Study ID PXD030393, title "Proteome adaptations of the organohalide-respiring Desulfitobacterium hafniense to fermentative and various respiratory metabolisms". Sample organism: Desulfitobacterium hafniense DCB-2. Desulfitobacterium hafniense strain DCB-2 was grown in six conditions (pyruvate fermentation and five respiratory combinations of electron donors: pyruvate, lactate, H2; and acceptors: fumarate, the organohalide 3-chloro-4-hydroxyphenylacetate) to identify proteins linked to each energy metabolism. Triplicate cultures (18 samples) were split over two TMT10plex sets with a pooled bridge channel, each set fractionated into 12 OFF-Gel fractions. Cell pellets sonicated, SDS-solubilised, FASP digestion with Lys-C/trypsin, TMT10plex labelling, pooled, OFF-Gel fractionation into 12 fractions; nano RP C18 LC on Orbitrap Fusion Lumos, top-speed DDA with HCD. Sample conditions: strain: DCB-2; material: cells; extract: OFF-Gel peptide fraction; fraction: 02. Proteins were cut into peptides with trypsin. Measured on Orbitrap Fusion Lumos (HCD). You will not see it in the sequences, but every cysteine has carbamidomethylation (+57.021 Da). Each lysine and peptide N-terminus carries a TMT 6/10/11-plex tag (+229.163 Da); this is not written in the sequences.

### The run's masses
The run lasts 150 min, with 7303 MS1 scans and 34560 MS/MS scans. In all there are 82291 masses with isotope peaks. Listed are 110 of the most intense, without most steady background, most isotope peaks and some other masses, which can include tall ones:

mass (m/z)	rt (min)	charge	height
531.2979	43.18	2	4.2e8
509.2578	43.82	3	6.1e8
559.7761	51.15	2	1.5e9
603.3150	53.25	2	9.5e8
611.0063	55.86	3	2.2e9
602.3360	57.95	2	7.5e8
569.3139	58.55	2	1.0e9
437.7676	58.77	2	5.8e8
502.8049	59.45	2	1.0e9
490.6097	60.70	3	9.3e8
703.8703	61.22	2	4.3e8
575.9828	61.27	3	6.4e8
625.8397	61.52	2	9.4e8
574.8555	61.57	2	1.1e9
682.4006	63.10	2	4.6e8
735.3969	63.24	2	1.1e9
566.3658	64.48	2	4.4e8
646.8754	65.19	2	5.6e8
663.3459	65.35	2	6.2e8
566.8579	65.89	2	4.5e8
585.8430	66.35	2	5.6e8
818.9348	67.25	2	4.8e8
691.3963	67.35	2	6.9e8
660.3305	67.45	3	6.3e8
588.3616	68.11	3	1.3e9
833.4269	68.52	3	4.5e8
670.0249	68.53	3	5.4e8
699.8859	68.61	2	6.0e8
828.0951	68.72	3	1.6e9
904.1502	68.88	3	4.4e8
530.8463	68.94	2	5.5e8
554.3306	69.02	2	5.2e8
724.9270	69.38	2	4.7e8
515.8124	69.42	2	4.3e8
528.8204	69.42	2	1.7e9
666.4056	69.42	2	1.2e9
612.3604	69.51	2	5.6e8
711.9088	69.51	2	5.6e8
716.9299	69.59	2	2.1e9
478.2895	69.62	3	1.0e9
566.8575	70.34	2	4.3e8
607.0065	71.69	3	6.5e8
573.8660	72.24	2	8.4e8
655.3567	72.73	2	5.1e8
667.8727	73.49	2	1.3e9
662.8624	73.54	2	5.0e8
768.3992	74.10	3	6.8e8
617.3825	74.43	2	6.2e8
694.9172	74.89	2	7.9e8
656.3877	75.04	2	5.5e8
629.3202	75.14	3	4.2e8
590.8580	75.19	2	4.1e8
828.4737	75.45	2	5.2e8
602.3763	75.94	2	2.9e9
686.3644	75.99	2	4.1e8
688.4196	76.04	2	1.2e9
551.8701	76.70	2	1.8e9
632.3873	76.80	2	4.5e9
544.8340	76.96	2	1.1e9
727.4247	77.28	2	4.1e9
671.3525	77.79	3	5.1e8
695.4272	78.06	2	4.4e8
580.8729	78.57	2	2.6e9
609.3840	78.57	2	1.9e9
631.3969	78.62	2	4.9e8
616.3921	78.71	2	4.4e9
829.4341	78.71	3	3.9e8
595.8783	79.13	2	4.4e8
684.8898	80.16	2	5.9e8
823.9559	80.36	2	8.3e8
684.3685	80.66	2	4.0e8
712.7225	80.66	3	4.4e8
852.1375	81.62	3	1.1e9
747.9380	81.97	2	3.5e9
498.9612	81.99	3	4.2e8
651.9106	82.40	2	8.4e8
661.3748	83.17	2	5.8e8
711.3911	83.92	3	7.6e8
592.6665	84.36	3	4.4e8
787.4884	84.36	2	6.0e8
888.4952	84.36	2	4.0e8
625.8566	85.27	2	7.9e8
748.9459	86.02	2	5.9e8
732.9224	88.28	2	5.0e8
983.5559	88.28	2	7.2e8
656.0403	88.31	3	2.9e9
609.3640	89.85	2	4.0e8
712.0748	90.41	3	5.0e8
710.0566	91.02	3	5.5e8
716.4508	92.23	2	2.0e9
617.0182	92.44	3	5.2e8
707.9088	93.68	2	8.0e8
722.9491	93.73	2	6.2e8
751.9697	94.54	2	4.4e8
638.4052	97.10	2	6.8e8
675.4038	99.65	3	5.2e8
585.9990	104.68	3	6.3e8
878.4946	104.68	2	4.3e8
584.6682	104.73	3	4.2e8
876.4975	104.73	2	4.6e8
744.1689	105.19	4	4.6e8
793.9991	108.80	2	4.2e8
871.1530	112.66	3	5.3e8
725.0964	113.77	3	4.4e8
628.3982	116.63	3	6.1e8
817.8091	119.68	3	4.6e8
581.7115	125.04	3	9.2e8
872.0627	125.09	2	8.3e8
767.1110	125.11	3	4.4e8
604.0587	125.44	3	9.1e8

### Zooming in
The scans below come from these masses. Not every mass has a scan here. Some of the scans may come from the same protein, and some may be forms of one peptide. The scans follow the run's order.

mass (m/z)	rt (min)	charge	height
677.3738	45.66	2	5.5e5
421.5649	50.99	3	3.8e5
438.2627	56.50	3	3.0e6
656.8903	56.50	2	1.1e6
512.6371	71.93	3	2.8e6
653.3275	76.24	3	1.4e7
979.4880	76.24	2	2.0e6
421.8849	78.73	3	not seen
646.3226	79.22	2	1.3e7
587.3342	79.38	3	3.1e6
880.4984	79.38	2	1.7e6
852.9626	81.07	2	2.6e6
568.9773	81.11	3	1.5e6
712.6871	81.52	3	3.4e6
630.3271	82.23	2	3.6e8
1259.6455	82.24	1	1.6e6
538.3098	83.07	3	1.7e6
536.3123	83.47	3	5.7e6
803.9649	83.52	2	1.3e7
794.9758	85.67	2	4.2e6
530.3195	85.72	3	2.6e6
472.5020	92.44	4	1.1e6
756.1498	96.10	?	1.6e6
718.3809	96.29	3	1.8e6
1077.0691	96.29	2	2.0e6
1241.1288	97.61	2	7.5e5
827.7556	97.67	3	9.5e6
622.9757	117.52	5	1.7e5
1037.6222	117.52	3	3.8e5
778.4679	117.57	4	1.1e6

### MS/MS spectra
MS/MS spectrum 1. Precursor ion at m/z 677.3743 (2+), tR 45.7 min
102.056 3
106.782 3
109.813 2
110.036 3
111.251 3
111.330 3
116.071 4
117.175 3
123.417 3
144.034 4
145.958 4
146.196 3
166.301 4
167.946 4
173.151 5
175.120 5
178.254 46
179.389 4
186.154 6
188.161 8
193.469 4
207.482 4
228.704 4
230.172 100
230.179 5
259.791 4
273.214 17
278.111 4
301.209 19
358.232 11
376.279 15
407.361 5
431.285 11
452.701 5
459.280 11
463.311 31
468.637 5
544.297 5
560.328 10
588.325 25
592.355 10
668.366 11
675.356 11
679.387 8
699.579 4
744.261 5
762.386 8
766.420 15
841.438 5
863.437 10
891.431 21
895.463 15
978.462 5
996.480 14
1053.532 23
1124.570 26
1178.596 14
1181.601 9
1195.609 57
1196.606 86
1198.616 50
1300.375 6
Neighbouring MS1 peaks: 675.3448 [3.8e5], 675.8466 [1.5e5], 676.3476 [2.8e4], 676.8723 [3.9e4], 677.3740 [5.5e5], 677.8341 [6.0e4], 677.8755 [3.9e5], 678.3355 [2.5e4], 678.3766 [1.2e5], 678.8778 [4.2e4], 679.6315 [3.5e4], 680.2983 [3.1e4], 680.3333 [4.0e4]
Fragment matches: 376.279: y1, 463.311: y2, 592.355: y3, 679.387: y4, 766.420: y5, 895.463: y6, 1053.532: y8, 301.209: b1, 358.232: b2, 459.280: b3, 588.325: b4, 675.356: b5, 762.386: b6, 891.431: b7, 978.462: b8, 273.214: a1, 431.285: a3, 560.328: a4, 863.437: a7, 668.366: prec-H2O²⁺, 102.056: imm(E), 230.172: intact tag
Peptide call: AGTESSESK (confident, 99%)

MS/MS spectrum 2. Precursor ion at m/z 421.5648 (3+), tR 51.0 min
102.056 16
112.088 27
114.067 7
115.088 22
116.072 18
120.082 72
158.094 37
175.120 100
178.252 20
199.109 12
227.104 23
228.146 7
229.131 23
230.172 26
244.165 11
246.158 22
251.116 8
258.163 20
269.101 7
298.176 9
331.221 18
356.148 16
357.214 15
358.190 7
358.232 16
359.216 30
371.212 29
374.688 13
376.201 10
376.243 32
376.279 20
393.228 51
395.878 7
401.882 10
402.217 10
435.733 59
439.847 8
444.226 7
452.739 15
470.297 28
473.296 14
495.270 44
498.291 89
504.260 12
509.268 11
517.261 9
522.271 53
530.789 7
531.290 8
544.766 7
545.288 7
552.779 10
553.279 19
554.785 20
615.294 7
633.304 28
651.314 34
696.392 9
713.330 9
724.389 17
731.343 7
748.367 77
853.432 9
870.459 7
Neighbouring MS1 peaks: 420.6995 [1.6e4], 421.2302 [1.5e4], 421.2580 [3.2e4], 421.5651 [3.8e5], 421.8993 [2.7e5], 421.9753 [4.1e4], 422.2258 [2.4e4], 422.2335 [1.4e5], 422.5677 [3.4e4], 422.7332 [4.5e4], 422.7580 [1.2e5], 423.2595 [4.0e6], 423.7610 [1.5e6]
Fragment matches: 175.120: y1, 246.158: y2, 393.228: y3, 522.271: y4, 651.314: y5, 748.367: y6, 374.688: y6²⁺, 452.739: y7²⁺, 359.216: b1, 258.163: b2²⁺, 371.212: b4²⁺, 870.459: b5, 435.733: b5²⁺, 509.268: b6²⁺, 158.094: y1-NH3, 228.146: y2-H2O, 229.131: y2-NH3, 376.201: y3-NH3, 504.260: y4-H2O, 633.304: y5-H2O, 731.343: y6-NH3, 444.226: y7-NH3²⁺, 498.291: b2-NH3, 298.176: b3-NH3²⁺, 724.389: b4-NH3, 853.432: b5-NH3, 331.221: a1, 199.109: int(PE-CO), 227.104: int(PE), 356.148: int(PEE), 102.056: imm(E), 112.088: imm(R-NH3), 120.082: imm(F), 230.172: intact tag
Peptide call: ERPEEFAR (confident, 99%)

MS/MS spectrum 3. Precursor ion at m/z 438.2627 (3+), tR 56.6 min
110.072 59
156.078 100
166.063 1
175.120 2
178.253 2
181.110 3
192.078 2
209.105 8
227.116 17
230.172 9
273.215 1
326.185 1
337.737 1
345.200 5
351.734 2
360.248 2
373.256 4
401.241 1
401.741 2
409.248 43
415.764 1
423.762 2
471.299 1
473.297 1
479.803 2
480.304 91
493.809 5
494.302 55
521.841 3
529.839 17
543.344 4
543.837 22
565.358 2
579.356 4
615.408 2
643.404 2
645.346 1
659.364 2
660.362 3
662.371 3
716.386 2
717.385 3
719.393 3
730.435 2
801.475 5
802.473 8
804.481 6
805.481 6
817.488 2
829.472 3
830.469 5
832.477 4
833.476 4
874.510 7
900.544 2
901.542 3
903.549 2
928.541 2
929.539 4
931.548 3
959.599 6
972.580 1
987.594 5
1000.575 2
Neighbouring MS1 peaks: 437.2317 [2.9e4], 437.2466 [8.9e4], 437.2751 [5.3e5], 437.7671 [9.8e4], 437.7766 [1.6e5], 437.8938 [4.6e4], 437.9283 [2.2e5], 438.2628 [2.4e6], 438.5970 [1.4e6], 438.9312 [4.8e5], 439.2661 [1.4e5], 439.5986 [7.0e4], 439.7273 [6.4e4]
Fragment matches: 156.078: y1, 227.116: y2, 326.185: y3, 345.200: b1, 351.734: b2²⁺, 817.488: b3, 409.248: b3²⁺, 874.510: b4, 987.594: b5, 494.302: b5²⁺, 543.837: b6²⁺, 579.356: b7²⁺, 209.105: y2-H2O, 959.599: a5, 473.297: int(KD), 643.404: int(KDGI), 110.072: imm(H), 230.172: intact tag
Peptide call: DKDGIVAH (confident, 99%)

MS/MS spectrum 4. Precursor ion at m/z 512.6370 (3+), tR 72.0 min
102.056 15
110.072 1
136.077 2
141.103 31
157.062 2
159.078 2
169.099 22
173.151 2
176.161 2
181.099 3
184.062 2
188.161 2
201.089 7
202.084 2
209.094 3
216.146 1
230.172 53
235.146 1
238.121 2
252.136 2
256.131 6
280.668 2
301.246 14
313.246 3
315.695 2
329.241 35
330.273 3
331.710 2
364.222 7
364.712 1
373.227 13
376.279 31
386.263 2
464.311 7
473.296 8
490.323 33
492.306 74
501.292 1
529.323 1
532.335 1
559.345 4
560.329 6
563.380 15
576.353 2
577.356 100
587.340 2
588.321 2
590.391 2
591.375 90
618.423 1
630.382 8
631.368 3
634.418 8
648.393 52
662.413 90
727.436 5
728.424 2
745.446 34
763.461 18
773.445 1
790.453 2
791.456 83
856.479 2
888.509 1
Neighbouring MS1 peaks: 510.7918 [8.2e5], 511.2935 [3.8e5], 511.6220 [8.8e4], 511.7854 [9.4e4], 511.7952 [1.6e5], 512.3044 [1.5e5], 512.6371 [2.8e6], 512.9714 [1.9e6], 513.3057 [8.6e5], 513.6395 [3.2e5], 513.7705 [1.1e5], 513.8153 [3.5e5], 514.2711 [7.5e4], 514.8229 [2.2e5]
Fragment matches: 376.279: y1, 490.323: y2, 577.356: y3, 648.393: y4, 745.446: y5, 373.227: y5²⁺, 329.241: b1, 492.306: b2, 591.375: b3, 662.413: b4, 791.456: b5, 888.509: b6, 473.296: y2-NH3, 559.345: y3-H2O, 560.329: y3-NH3, 280.668: y3-NH3²⁺, 630.382: y4-H2O, 631.368: y4-NH3, 315.695: y4-H2O²⁺, 727.436: y5-H2O, 728.424: y5-NH3, 364.222: y5-H2O²⁺, 364.712: y5-NH3²⁺, 856.479: y6-H2O, 773.445: b5-H2O, 301.246: a1, 464.311: a2, 563.380: a3, 634.418: a4, 763.461: a5, 141.103: int(PA-CO), 159.078: int(AS), 169.099: int(PA), 201.089: int(AE), 202.084: int(SN), 238.121: int(PAS-H2O), 256.131: int(PAS), 102.056: imm(E), 136.077: imm(Y), 230.172: intact tag
Peptide call: VYVAEPASNK (confident, 99%)

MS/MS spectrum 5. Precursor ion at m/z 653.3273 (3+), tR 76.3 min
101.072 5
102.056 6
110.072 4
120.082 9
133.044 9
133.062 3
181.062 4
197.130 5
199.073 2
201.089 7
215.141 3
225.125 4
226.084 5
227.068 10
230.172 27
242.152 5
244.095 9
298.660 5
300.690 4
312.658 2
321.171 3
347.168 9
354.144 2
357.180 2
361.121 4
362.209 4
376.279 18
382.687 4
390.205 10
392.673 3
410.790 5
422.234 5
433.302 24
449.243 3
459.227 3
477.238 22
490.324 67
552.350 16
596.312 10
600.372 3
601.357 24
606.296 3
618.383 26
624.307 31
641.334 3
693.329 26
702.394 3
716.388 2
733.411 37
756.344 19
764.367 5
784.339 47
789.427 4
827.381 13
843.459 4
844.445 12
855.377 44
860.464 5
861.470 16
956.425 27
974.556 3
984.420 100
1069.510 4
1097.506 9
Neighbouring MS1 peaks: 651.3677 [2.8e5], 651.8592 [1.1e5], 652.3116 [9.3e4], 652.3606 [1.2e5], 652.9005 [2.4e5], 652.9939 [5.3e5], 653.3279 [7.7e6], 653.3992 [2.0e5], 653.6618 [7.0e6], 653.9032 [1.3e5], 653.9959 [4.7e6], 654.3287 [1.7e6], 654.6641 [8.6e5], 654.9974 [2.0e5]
Fragment matches: 376.279: y1, 433.302: y2, 490.324: y3, 618.383: y4, 733.411: y5, 861.470: y6, 974.556: y7, 390.205: b1, 477.238: b2, 624.307: b3, 784.339: b4, 855.377: b5, 984.420: b6, 1097.506: b7, 600.372: y4-H2O, 601.357: y4-NH3, 716.388: y5-NH3, 843.459: y6-H2O, 844.445: y6-NH3, 422.234: y6-H2O²⁺, 459.227: b2-H2O, 606.296: b3-H2O, 362.209: a1, 449.243: a2, 596.312: a3, 756.344: a4, 827.381: a5, 956.425: a6, 1069.510: a7, 201.089: int(AE), 242.152: int(IQ), 244.095: int(QD), 357.180: int(IQD), 361.121: int(CAE), 101.072: imm(Q), 102.056: imm(E), 120.082: imm(F), 133.044: imm(C(cam)), 230.172: intact tag
Peptide call: CSFCAEIQDQGGK (confident, 99%)

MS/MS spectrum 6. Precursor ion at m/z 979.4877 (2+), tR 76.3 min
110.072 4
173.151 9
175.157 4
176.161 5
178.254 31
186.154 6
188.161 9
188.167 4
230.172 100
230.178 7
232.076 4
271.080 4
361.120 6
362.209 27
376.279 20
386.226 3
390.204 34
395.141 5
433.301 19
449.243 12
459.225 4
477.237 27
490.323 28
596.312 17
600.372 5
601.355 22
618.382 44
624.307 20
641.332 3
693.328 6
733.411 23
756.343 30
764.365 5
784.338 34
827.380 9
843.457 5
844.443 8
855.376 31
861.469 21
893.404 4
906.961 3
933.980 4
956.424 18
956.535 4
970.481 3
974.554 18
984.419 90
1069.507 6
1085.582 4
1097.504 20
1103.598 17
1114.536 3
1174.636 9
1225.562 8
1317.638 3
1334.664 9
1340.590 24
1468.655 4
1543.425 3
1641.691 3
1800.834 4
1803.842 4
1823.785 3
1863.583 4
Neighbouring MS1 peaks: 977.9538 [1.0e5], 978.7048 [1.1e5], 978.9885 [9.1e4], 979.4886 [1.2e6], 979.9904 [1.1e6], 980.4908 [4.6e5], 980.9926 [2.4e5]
The same neutral mass as scan 5, in a different charge state and at about the same time. Shared peaks include scan 5's b7, y1, y2, y3, y4, y5, y6 and y7.
Fragment matches: 376.279: y1, 433.301: y2, 490.323: y3, 618.382: y4, 733.411: y5, 861.469: y6, 974.554: y7, 1103.598: y8, 1174.636: y9, 1334.664: y10, 390.204: b1, 477.237: b2, 624.307: b3, 784.338: b4, 855.376: b5, 984.419: b6, 1097.504: b7, 1225.562: b8, 1340.590: b9, 1468.655: b10, 600.372: y4-H2O, 601.355: y4-NH3, 843.457: y6-H2O, 844.443: y6-NH3, 956.535: y7-H2O, 1085.582: y8-H2O, 1317.638: y10-NH3, 459.225: b2-H2O, 362.209: a1, 449.243: a2, 596.312: a3, 756.343: a4, 827.380: a5, 956.424: a6, 1069.507: a7, 970.481: prec-H2O²⁺, 232.076: int(CA), 361.120: int(CAE), 395.141: int(SFC), 230.172: intact tag
Peptide call: CSFCAEIQDQGGK (confident, 99%)

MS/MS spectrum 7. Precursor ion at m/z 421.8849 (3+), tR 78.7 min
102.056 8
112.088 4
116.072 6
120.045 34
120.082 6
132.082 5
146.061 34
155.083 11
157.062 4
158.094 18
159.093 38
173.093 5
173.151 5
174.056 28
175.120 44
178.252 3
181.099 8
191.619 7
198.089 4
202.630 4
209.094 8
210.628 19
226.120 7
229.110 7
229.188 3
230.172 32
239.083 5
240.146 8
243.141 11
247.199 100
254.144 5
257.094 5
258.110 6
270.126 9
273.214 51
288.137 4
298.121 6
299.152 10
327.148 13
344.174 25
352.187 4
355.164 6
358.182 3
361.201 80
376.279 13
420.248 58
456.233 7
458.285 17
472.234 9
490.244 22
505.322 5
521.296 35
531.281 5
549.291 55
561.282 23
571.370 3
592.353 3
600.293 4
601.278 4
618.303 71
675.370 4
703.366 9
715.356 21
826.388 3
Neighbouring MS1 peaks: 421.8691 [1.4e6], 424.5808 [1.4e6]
Fragment matches: 175.120: y1, 361.201: y2, 490.244: y3, 561.282: y4, 618.303: y5, 715.356: y6, 358.182: y6²⁺, 420.248: b1, 549.291: b2, 703.366: b4, 158.094: y1-NH3, 344.174: y2-NH3, 472.234: y3-H2O, 600.293: y5-H2O, 601.278: y5-NH3, 826.388: y7-H2O, 531.281: b2-H2O, 521.296: a2, 675.370: a4, 155.083: int(PG), 226.120: int(PGA), 258.110: int(GAE), 355.164: int(EPGA), 102.056: imm(E), 112.088: imm(R-NH3), 159.093: imm(W), 230.172: intact tag
Peptide call: W(kyn)EPGAEWR (fairly confident, 90%)

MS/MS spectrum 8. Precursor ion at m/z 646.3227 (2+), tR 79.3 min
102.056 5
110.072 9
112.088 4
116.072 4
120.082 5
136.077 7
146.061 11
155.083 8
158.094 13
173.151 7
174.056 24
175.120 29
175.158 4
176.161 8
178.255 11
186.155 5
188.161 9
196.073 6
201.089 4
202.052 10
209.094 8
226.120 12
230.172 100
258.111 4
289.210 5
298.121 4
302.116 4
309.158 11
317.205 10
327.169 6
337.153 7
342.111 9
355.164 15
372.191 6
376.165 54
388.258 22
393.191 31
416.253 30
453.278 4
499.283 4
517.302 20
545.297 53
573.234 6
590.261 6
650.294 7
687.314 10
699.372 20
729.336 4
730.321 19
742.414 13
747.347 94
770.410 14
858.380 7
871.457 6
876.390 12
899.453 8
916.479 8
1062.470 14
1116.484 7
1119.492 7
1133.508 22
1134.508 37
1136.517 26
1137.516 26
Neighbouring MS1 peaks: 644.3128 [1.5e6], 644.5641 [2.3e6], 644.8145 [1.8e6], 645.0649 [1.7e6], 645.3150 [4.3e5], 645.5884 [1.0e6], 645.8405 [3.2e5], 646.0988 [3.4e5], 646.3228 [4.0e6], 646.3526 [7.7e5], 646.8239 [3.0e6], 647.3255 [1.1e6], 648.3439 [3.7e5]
Fragment matches: 175.120: y1, 393.191: y2, 650.294: y5, 747.347: y6, 876.390: y7, 416.253: b1, 545.297: b2, 699.372: b4, 770.410: b5, 899.453: b6, 158.094: y1-NH3, 376.165: y2-NH3, 729.336: y6-H2O, 730.321: y6-NH3, 858.380: y7-H2O, 388.258: a1, 517.302: a2, 742.414: a5, 871.457: a6, 155.083: int(PG), 201.089: int(AE), 226.120: int(PGA), 258.111: int(GAE), 355.164: int(EPGA), 573.234: int(PGAEW(diox)), 102.056: imm(E), 112.088: imm(R-NH3), 230.172: intact tag
Peptide call: WEPGAEW(diox)R (fairly confident, 90%)

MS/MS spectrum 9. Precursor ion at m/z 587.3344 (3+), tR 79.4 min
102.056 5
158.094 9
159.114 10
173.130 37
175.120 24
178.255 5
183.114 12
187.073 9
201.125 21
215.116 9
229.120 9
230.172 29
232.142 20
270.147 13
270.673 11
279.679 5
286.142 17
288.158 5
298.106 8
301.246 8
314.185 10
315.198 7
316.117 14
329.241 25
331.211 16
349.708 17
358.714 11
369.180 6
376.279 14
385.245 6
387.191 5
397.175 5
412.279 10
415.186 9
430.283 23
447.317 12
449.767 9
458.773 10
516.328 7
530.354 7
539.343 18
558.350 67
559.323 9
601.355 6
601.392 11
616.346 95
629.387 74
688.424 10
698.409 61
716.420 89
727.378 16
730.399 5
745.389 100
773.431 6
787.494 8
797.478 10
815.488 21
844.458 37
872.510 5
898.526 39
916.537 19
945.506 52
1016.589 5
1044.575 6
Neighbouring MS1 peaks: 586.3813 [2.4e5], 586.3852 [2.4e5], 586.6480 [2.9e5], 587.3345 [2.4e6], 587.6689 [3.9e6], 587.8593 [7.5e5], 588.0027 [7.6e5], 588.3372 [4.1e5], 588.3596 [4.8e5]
Fragment matches: 175.120: y1, 232.142: y2, 331.211: y3, 559.323: y5, 616.346: y6, 745.389: y7, 844.458: y8, 945.506: y9, 1044.575: y10, 329.241: b1, 558.350: b3, 629.387: b4, 716.420: b5, 815.488: b6, 916.537: b7, 158.094: y1-NH3, 215.116: y2-NH3, 314.185: y3-NH3, 727.378: y7-H2O, 412.279: b2-H2O, 698.409: b5-H2O, 797.478: b6-H2O, 898.526: b7-H2O, 301.246: a1, 530.354: a3, 601.392: a4, 688.424: a5, 787.494: a6, 173.130: int(VT-CO), 183.114: int(VT-H2O), 187.073: int(EG), 201.125: int(VT), 229.120: int(VE), 270.147: int(SVT-H2O), 286.142: int(VEG), 288.158: int(SVT), 298.106: int(EGE-H2O), 316.117: int(EGE), 387.191: int(TVEG), 415.186: int(VEGE), 102.056: imm(E), 230.172: intact tag
Peptide call: VTQASVTVEGEVVGR (confident, 99%)

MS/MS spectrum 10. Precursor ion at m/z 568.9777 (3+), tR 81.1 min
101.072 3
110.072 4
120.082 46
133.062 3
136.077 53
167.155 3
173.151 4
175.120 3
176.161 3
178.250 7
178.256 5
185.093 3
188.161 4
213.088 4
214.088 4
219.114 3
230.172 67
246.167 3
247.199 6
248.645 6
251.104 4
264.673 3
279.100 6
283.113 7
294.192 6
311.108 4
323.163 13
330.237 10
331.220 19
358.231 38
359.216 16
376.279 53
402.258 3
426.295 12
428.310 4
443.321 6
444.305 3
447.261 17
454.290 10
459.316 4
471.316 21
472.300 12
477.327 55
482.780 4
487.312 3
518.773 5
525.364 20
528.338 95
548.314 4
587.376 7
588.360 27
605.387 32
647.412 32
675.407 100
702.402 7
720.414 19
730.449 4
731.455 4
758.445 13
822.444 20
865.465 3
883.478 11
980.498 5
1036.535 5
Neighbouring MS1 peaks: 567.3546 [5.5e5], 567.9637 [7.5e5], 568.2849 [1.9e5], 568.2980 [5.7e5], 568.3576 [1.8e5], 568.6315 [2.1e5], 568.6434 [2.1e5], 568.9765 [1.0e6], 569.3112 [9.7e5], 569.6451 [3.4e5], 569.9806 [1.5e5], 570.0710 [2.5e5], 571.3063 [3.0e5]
Fragment matches: 376.279: y1, 477.327: y2, 605.387: y3, 720.414: y4, 883.478: y5, 358.231: b1, 471.316: b2, 528.338: b3, 675.407: b4, 822.444: b5, 459.316: y2-H2O, 587.376: y3-H2O, 588.360: y3-NH3, 294.192: y3-H2O²⁺, 702.402: y4-H2O, 865.465: y5-H2O, 454.290: b2-NH3, 758.445: b5-CH4SO, 1036.535: b7-CH4SO, 330.237: a1, 443.321: a2, 647.412: a4, 251.104: int(YD-CO), 279.100: int(YD), 283.113: int(M(ox)Y-CO), 311.108: int(M(ox)Y), 101.072: imm(Q), 120.082: imm(F), 136.077: imm(Y), 230.172: intact tag
Peptide call: QLGFM(ox)YDQTK (confident, 99%)

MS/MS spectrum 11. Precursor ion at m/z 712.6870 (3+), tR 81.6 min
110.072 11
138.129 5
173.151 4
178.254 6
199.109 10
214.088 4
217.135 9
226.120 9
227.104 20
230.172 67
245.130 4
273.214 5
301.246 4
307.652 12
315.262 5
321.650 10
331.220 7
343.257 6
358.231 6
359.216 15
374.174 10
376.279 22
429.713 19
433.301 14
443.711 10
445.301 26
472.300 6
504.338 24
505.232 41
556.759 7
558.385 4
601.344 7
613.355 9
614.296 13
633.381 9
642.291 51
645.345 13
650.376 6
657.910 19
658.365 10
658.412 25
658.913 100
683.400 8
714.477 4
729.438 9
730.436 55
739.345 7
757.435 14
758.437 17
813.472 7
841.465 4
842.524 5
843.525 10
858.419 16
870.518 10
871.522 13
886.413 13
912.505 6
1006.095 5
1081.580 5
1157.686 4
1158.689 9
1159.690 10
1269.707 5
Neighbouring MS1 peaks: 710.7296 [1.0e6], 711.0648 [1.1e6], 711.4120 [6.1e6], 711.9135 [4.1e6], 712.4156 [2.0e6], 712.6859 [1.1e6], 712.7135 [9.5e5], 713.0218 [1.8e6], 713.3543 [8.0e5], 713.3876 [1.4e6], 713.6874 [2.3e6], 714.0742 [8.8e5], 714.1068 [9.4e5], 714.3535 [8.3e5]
Fragment matches: 376.279: y1, 433.301: y2, 504.338: y3, 633.381: y4, 730.436: y5, 505.232: b2, 642.291: b3, 321.650: b3²⁺, 739.345: b4, 886.413: b5, 443.711: b5²⁺, 556.759: b7²⁺, 813.472: y6-CH4SO, 614.296: a3, 858.419: a5, 374.174: int(FPE), 110.072: imm(H), 230.172: intact tag
Peptide call: CDHPFPEFM(ox)PEAGK (confident, 98%)

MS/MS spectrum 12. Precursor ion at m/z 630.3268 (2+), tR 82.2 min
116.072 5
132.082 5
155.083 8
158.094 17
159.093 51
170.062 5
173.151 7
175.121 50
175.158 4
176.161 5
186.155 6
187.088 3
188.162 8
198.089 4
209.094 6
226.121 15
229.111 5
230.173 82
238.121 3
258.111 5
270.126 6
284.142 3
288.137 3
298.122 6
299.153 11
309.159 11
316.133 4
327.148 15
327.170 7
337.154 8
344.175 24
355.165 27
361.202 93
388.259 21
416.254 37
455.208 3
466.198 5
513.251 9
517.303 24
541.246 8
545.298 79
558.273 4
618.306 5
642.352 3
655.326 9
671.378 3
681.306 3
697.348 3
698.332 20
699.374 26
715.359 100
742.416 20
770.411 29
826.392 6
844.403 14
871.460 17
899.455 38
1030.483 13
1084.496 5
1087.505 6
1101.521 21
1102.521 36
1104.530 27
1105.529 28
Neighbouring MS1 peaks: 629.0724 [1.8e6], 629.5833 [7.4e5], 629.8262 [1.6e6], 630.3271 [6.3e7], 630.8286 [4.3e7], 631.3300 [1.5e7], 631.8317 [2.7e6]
Relative to scan 7, this peptide measures about 3.99 Da lighter. The peaks in common include scan 7's y1, y2, y5 and y6. Shifted by that mass: scan 7's b1 to 416.254, b2 to 545.298, b4 to 699.374.
Fragment matches: 175.121: y1, 361.202: y2, 618.306: y5, 715.359: y6, 844.403: y7, 416.254: b1, 545.298: b2, 642.352: b3, 699.374: b4, 770.411: b5, 899.455: b6, 158.094: y1-NH3, 344.175: y2-NH3, 697.348: y6-H2O, 698.332: y6-NH3, 826.392: y7-H2O, 388.259: a1, 517.303: a2, 671.378: a4, 742.416: a5, 871.460: a6, 155.083: int(PG), 226.121: int(PGA), 258.111: int(GAE), 288.137: int(EW-CO), 298.122: int(EW-H2O), 316.133: int(EW), 355.165: int(EPGA), 541.246: int(PGAEW), 159.093: imm(W), 230.173: intact tag
Peptide call: WEPGAEWR (confident, 99%)

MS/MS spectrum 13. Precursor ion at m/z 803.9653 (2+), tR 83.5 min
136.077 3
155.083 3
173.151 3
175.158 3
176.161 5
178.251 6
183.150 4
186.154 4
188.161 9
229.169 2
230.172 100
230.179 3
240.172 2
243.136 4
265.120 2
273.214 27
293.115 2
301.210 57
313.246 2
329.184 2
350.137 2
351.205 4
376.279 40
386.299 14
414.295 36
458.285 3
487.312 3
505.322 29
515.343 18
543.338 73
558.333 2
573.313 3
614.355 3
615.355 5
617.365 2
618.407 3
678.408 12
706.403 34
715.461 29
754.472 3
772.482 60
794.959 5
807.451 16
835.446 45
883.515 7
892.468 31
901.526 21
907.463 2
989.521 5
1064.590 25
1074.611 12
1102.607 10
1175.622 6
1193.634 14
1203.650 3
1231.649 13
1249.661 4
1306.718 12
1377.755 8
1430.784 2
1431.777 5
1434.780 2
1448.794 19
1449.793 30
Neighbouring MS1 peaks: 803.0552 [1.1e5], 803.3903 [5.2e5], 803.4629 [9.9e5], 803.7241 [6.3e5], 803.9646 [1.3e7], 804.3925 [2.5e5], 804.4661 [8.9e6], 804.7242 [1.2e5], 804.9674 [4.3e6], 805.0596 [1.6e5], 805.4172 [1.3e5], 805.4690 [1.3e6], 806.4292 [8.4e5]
Fragment matches: 376.279: y1, 505.322: y2, 618.407: y3, 715.461: y4, 772.482: y5, 901.526: y6, 1064.590: y7, 1193.634: y8, 1306.718: y9, 301.210: b1, 414.295: b2, 543.338: b3, 706.403: b4, 835.446: b5, 892.468: b6, 989.521: b7, 1102.607: b8, 1231.649: b9, 487.312: y2-H2O, 754.472: y5-H2O, 883.515: y6-H2O, 1175.622: y8-H2O, 273.214: a1, 386.299: a2, 515.343: a3, 678.408: a4, 807.451: a5, 1074.611: a8, 1203.650: a9, 794.959: prec-H2O²⁺, 155.083: int(GP), 243.136: int(LE), 265.120: int(EY-CO), 293.115: int(EY), 350.137: int(YEG), 136.077: imm(Y), 230.172: intact tag
Peptide call: ALEYEGPIEK (confident, 99%)

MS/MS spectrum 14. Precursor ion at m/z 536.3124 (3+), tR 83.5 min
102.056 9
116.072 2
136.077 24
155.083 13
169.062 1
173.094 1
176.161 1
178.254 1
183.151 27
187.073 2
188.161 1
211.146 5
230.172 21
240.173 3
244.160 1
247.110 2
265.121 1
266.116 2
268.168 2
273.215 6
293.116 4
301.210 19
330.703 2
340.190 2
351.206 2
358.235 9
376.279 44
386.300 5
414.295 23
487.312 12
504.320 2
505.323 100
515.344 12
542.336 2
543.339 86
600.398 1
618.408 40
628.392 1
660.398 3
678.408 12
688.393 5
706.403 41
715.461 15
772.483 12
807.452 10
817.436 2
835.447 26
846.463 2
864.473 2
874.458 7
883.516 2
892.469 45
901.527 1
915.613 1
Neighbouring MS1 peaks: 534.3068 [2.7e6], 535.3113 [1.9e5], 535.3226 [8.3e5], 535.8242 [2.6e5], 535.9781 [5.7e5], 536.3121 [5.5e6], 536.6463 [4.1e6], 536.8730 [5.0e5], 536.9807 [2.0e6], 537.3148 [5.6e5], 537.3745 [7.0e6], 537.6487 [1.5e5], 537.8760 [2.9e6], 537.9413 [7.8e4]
The same neutral mass as scan 13, in a different charge state and at about the same time. Shared peaks include scan 13's b5, b6, y1, y2, y3, y4, y5 and y6.
Fragment matches: 376.279: y1, 505.323: y2, 618.408: y3, 715.461: y4, 358.235: y4²⁺, 772.483: y5, 901.527: y6, 301.210: b1, 414.295: b2, 543.339: b3, 706.403: b4, 835.447: b5, 892.469: b6, 487.312: y2-H2O, 244.160: y2-H2O²⁺, 600.398: y3-H2O, 883.516: y6-H2O, 688.393: b4-H2O, 817.436: b5-H2O, 874.458: b6-H2O, 273.215: a1, 386.300: a2, 515.344: a3, 678.408: a4, 807.452: a5, 864.473: a6, 155.083: int(GP), 169.062: int(EG-H2O), 183.151: int(PI-CO), 187.073: int(EG), 211.146: int(PI), 265.121: int(EY-CO), 268.168: int(GPI), 293.116: int(EY), 340.190: int(PIE), 102.056: imm(E), 136.077: imm(Y), 230.172: intact tag
Peptide call: ALEYEGPIEK (confident, 99%)

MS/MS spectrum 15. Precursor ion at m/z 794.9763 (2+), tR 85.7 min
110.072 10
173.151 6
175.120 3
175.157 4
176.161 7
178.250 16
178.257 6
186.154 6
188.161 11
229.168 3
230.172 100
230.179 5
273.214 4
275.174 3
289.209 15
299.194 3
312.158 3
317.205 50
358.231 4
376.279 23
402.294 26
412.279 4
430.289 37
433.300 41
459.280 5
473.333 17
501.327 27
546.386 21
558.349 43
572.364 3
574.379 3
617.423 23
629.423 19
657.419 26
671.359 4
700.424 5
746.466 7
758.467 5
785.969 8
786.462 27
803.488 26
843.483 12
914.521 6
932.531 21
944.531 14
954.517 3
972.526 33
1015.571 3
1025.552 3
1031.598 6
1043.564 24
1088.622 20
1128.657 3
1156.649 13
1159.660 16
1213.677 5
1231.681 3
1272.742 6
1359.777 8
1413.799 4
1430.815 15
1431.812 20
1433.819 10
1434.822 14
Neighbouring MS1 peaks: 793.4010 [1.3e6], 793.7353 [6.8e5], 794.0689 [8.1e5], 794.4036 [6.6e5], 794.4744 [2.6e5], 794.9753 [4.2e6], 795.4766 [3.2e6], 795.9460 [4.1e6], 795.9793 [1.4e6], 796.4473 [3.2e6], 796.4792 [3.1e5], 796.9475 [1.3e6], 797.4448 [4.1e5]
Fragment matches: 376.279: y1, 433.300: y2, 546.386: y3, 617.423: y4, 746.466: y5, 803.488: y6, 932.531: y7, 1031.598: y8, 1088.622: y9, 1159.660: y10, 1272.742: y11, 317.205: b1, 430.289: b2, 501.327: b3, 558.349: b4, 657.419: b5, 786.462: b6, 843.483: b7, 972.526: b8, 1043.564: b9, 1156.649: b10, 1213.677: b11, 914.521: y7-H2O, 412.279: b2-H2O, 954.517: b8-H2O, 1025.552: b9-H2O, 289.209: a1, 402.294: a2, 473.333: a3, 629.423: a5, 758.467: a6, 944.531: a8, 1015.571: a9, 1128.657: a10, 785.969: prec-H2O²⁺, 230.172: intact tag
Peptide call: SLAGVEGEALGK (confident, 99%)

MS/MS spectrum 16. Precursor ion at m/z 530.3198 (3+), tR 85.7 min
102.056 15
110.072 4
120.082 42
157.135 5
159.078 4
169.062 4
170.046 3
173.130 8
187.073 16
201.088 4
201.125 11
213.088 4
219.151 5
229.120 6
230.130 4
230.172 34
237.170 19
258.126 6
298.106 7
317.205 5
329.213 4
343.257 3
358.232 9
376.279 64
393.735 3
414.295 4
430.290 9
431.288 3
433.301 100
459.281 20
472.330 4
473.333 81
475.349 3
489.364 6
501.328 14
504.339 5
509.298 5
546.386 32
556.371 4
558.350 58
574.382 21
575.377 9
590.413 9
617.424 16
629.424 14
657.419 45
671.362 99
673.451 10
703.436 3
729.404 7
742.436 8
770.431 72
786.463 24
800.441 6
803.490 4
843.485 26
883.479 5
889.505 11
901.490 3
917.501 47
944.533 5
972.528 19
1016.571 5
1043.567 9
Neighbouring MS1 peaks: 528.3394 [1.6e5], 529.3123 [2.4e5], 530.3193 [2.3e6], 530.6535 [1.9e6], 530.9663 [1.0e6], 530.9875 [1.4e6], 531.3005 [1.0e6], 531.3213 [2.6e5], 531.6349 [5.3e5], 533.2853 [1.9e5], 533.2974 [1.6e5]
The same neutral mass as scan 15, in a different charge state and at about the same time. Recurring here: scan 15's b7, b8, b9, y1, y2, y3, y4 and y6.
Fragment matches: 376.279: y1, 433.301: y2, 546.386: y3, 617.424: y4, 803.490: y6, 317.205: b1, 430.290: b2, 501.328: b3, 558.350: b4, 657.419: b5, 786.463: b6, 843.485: b7, 972.528: b8, 1043.567: b9, 393.735: y6-NH3²⁺, 473.333: a3, 629.424: a5, 944.533: a8, 159.078: int(EG-CO), 169.062: int(EG-H2O), 187.073: int(EG), 201.088: int(EA), 201.125: int(VE-CO), 229.120: int(VE), 102.056: imm(E), 230.172: intact tag
Peptide call: SLAGVEGEALGK (confident, 99%)

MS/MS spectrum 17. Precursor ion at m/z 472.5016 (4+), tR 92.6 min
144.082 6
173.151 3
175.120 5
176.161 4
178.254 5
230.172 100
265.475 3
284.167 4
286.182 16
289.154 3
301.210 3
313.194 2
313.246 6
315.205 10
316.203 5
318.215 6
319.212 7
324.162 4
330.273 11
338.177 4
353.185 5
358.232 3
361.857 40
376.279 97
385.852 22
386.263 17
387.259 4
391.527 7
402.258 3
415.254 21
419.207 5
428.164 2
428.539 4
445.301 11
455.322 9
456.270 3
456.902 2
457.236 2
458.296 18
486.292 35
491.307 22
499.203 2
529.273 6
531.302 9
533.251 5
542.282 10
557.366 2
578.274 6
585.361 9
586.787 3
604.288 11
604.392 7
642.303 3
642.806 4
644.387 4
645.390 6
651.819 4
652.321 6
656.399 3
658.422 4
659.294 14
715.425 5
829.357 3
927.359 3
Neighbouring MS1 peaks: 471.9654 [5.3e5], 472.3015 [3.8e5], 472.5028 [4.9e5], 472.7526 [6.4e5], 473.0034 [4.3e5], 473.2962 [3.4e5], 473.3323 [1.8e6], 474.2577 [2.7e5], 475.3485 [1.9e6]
Fragment matches: none made
Peptide call: unknown

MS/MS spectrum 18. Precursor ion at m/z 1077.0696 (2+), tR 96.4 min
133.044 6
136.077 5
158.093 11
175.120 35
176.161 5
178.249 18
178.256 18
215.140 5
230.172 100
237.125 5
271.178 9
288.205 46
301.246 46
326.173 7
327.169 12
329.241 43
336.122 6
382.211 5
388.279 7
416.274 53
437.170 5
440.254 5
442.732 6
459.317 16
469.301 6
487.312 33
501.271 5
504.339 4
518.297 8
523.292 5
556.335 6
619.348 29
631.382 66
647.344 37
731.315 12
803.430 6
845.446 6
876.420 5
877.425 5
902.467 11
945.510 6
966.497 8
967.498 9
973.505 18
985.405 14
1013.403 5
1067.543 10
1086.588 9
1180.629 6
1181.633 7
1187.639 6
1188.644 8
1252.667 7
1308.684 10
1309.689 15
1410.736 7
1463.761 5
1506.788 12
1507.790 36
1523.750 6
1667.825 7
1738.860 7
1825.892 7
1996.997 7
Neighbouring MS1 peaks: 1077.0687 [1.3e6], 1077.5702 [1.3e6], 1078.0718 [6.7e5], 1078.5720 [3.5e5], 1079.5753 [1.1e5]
Fragment matches: 175.120: y1, 288.205: y2, 518.297: y4, 631.382: y5, 803.430: y7, 966.497: y8, 1067.543: y9, 1180.629: y10, 1308.684: y12, 1506.788: y14, 329.241: b1, 416.274: b2, 487.312: b3, 647.344: b4, 845.446: b6, 902.467: b7, 973.505: b8, 1086.588: b9, 1187.639: b10, 158.093: y1-NH3, 271.178: y2-NH3, 501.271: y4-NH3, 469.301: b3-H2O, 301.246: a1, 388.279: a2, 459.317: a3, 619.348: a4, 945.510: a8, 215.140: int(LT), 327.169: int(PTGA), 336.122: int(YGD), 437.170: int(TYGD), 440.254: int(PTGAL), 133.044: imm(C(cam)), 136.077: imm(Y), 230.172: intact tag, 967.498: y8+i, 1181.633: y10+i, 1188.644: b10+i, 1309.689: y12+i
Peptide call: VSACPTGALTYGDITELR (confident, 99%)

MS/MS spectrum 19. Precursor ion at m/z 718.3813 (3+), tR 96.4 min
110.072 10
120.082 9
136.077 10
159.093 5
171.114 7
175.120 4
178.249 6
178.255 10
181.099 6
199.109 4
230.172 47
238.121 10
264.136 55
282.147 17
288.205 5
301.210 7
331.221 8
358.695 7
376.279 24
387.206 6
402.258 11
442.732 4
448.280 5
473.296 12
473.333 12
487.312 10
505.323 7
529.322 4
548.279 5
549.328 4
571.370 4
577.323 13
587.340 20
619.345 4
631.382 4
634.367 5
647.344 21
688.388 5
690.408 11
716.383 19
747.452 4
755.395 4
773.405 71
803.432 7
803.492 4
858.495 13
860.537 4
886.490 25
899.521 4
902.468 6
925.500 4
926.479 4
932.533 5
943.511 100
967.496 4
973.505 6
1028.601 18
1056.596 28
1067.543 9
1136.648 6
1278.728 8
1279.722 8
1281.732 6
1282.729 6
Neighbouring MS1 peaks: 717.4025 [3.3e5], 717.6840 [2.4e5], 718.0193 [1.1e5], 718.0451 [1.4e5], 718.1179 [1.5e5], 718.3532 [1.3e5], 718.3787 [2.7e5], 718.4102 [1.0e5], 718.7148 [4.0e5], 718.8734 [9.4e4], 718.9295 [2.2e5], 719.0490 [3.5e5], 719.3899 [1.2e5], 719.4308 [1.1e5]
Same neutral mass as scan 18, at another charge and at about the same time. Shared peaks include scan 18's b4, b7, b8, y1, y2, y5, y7 and y9.
Fragment matches: 175.120: y1, 288.205: y2, 631.382: y5, 803.432: y7, 1067.543: y9, 487.312: b3, 647.344: b4, 902.468: b7, 973.505: b8, 619.345: a4, 136.077: imm(Y), 230.172: intact tag
Peptide call: VSACPTGALTYGDITELR (fairly confident, 90%)

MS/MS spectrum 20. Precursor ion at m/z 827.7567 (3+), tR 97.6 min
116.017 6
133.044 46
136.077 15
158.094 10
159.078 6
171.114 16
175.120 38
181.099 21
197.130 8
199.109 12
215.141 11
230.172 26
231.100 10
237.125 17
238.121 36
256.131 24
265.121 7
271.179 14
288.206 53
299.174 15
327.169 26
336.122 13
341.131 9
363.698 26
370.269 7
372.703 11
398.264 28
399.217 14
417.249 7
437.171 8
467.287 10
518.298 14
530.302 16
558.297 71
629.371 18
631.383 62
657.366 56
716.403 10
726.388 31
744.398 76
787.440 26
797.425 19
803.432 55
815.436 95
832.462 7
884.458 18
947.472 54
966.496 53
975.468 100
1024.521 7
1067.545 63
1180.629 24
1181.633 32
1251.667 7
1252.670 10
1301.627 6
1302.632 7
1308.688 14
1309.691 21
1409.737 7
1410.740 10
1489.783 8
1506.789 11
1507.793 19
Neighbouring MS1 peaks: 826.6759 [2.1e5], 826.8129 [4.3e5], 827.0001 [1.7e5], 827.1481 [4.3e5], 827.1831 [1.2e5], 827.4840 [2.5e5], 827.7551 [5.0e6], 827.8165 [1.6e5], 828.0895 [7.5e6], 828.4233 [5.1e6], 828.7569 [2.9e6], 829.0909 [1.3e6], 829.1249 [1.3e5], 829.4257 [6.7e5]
Compared with scan 18, the neutral mass is about 328.12 Da heavier. Shared peaks include that scan's y4, y5, y7, y8, y9, y10, y12 and y14. Moved by the same mass: scan 18's b1 to 657.366 (b4 here), b2 to 744.398 (b5 here), b3 to 815.436 (b6 here), b4 to 975.468 (b7 here), b8 to 1301.627 (b11 here).
Fragment matches: 175.120: y1, 288.206: y2, 417.249: y3, 518.298: y4, 631.383: y5, 803.432: y7, 966.496: y8, 1067.545: y9, 1180.629: y10, 1251.667: y11, 1308.688: y12, 1409.737: y13, 1506.789: y14, 398.264: b2, 558.297: b3, 657.366: b4, 744.398: b5, 815.436: b6, 975.468: b7, 1301.627: b11, 158.094: y1-NH3, 271.179: y2-NH3, 726.388: b5-H2O, 797.425: b6-H2O, 370.269: a2, 530.302: a3, 629.371: a4, 716.403: a5, 787.440: a6, 947.472: a7, 159.078: int(SA), 171.114: int(PT-CO), 181.099: int(PT-H2O), 197.130: int(LT-H2O), 199.109: int(PT), 215.141: int(LT), 231.100: int(TE), 237.125: int(TY-CO), 238.121: int(PTG-H2O), 256.131: int(PTG), 265.121: int(TY), 327.169: int(PTGA), 336.122: int(YGD), 437.171: int(TYGD), 133.044: imm(C(cam)), 136.077: imm(Y), 230.172: intact tag, 1181.633: y10+i, 1252.670: y11+i, 1302.632: b11+i, 1309.691: y12+i, 1410.740: y13+i, 1507.793: y14+i
Peptide call: PACVSACPTGALTYGDITELR (confident, 99%)

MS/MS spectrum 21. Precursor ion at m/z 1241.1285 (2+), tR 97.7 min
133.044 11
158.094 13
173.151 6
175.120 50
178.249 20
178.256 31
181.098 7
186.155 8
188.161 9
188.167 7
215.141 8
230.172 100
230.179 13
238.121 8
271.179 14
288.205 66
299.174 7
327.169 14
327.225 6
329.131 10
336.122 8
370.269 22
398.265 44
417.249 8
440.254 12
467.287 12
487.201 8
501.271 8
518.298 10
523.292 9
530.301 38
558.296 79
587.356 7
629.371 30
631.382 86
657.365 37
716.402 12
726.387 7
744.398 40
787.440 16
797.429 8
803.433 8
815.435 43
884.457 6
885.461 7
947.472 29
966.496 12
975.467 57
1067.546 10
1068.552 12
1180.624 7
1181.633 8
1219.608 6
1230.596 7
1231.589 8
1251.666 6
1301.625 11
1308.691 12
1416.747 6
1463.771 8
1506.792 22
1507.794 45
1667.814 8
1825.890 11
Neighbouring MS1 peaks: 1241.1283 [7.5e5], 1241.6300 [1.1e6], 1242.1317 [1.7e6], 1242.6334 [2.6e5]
The same neutral mass as scan 20, at another charge and at about the same time. Recurring here: scan 20's y5, y7, y8, y9, y10, y11, y12 and y14.
Fragment matches: 175.120: y1, 288.205: y2, 417.249: y3, 518.298: y4, 631.382: y5, 803.433: y7, 966.496: y8, 1067.546: y9, 1180.624: y10, 1251.666: y11, 1308.691: y12, 1506.792: y14, 327.225: b1, 398.265: b2, 558.296: b3, 657.365: b4, 744.398: b5, 815.435: b6, 975.467: b7, 1230.596: b10, 1301.625: b11, 158.094: y1-NH3, 271.179: y2-NH3, 501.271: y4-NH3, 726.387: b5-H2O, 797.429: b6-H2O, 370.269: a2, 530.301: a3, 629.371: a4, 716.402: a5, 787.440: a6, 947.472: a7, 215.141: int(LT), 327.169: int(PTGA), 329.131: int(ACP), 336.122: int(YGD), 440.254: int(PTGAL), 133.044: imm(C(cam)), 230.172: intact tag, 1068.552: y9+i, 1181.633: y10+i, 1231.589: b10+i
Peptide call: PACVSACPTGALTYGDITELR (confident, 99%)

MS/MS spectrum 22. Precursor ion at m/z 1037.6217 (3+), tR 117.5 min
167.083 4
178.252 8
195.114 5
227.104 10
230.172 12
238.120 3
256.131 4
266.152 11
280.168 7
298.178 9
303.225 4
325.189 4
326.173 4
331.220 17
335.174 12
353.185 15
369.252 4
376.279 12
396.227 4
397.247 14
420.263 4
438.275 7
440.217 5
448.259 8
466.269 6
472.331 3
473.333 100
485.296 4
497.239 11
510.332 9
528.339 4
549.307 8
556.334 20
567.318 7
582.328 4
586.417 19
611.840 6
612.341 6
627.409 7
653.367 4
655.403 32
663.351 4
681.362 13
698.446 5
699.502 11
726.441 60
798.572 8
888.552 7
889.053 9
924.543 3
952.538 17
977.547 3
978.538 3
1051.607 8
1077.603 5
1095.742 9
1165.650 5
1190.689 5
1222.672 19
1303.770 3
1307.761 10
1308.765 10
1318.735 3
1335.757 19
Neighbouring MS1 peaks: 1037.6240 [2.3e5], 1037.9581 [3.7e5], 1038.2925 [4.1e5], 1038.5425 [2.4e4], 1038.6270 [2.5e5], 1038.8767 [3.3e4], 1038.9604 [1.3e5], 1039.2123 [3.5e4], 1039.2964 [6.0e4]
Fragment matches: 376.279: y1, 473.333: y2, 586.417: y3, 699.502: y4, 798.572: y5, 1095.742: y8, 888.552: y15²⁺, 331.220: b1, 485.296: b3, 556.334: b4, 655.403: b5, 726.441: b6, 952.538: b8, 1051.607: b9, 1165.650: b10, 1222.672: b11, 1335.757: b12, 1318.735: b12-NH3, 303.225: a1, 528.339: a4, 627.409: a5, 698.446: a6, 924.543: a8, 1307.761: a12, 195.114: int(PP), 227.104: int(PE), 238.120: int(PAS-H2O), 256.131: int(PAS), 266.152: int(PPA), 280.168: int(PSL-H2O), 298.178: int(PSL), 325.189: int(PGAV), 326.173: int(PEV), 353.185: int(PPAS), 396.227: int(PGAVA), 397.247: int(PSLV), 440.217: int(PEVN), 466.269: int(PPASI), 497.239: int(PEVNG), 510.332: int(PSLVI), 567.318: int(PPASIT), 230.172: intact tag, 889.053: y15²⁺+i, 1308.765: a12+i
Peptide call: TPGAVAPEVNGLPPASITNPSLVIIPK (confident, 99%)

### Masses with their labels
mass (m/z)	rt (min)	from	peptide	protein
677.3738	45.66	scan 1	AGTESSESK	4Fe-4S ferredoxin iron-sulfur binding domain protein (B8G2M8)
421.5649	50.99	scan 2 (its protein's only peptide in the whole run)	ERPEEFAR	Alpha/beta hydrolase fold protein (B8FP78) (rests on one peptide)
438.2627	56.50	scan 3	DKDGIVAH	4Fe-4S ferredoxin iron-sulfur binding domain protein (B8G2M8)
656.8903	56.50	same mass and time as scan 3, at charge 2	DKDGIVAH	4Fe-4S ferredoxin iron-sulfur binding domain protein (B8G2M8)
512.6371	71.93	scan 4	VYVAEPASNK	4Fe-4S ferredoxin iron-sulfur binding domain protein (B8G2M8)
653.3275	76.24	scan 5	CSFCAEIQDQGGK	4Fe-4S ferredoxin iron-sulfur binding domain protein (B8G2M8)
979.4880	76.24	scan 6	CSFCAEIQDQGGK	4Fe-4S ferredoxin iron-sulfur binding domain protein (B8G2M8)
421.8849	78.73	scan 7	W(kyn)EPGAEWR	4Fe-4S ferredoxin iron-sulfur binding domain protein (B8G2M8)
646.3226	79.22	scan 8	WEPGAEW(diox)R	4Fe-4S ferredoxin iron-sulfur binding domain protein (B8G2M8)
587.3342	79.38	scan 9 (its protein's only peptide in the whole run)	VTQASVTVEGEVVGR	dtd (rests on one peptide)
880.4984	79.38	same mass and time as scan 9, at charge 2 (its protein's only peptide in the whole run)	VTQASVTVEGEVVGR	dtd (rests on one peptide)
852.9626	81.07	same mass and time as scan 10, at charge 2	QLGFM(ox)YDQTK	4Fe-4S ferredoxin iron-sulfur binding domain protein (B8G2M8)
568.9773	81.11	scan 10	QLGFM(ox)YDQTK	4Fe-4S ferredoxin iron-sulfur binding domain protein (B8G2M8)
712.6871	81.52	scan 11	CDHPFPEFM(ox)PEAGK	Chain A, iron Centre cytochrome c protein (B8G2D7)
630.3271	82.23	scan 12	WEPGAEWR	4Fe-4S ferredoxin iron-sulfur binding domain protein (B8G2M8)
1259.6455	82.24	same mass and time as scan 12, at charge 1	WEPGAEWR	4Fe-4S ferredoxin iron-sulfur binding domain protein (B8G2M8)
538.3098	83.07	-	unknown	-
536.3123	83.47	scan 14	ALEYEGPIEK	Chain A, iron Centre cytochrome c protein (B8G2D7)
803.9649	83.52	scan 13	ALEYEGPIEK	Chain A, iron Centre cytochrome c protein (B8G2D7)
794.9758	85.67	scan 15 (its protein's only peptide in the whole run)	SLAGVEGEALGK	Extracellular solute-binding protein family 1 (B8FYW6) (rests on one peptide)
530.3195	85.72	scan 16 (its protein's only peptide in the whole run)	SLAGVEGEALGK	Extracellular solute-binding protein family 1 (B8FYW6) (rests on one peptide)
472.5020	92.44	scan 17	unknown	-
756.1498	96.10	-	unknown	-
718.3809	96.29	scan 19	VSACPTGALTYGDITELR	4Fe-4S ferredoxin iron-sulfur binding domain protein (B8G2M8)
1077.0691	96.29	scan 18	VSACPTGALTYGDITELR	4Fe-4S ferredoxin iron-sulfur binding domain protein (B8G2M8)
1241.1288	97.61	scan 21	PACVSACPTGALTYGDITELR	4Fe-4S ferredoxin iron-sulfur binding domain protein (B8G2M8)
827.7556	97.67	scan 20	PACVSACPTGALTYGDITELR	4Fe-4S ferredoxin iron-sulfur binding domain protein (B8G2M8)
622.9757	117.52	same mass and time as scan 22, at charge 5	TPGAVAPEVNGLPPASITNPSLVIIPK	4Fe-4S ferredoxin iron-sulfur binding domain protein (B8G2M8)
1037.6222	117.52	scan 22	TPGAVAPEVNGLPPASITNPSLVIIPK	4Fe-4S ferredoxin iron-sulfur binding domain protein (B8G2M8)
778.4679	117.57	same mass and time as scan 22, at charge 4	TPGAVAPEVNGLPPASITNPSLVIIPK	4Fe-4S ferredoxin iron-sulfur binding domain protein (B8G2M8)

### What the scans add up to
- Scans 1, 3, 4, 5, 6, 7, 8, 10, 12, 18, 19, 20, 21 and 22: 9 peptides of 4Fe-4S ferredoxin iron-sulfur binding domain protein (Dhaf_3360, B8G2M8). These scans cover residues 41-59, 76-83, 85-94, 122-129, 162-195 and 197-223 of its 224 residues.
- Scans 11, 13 and 14: 2 peptides of Chain A, iron Centre cytochrome c protein (Dhaf_3269, B8G2D7). These scans cover residues 149-172 of its 281 residues.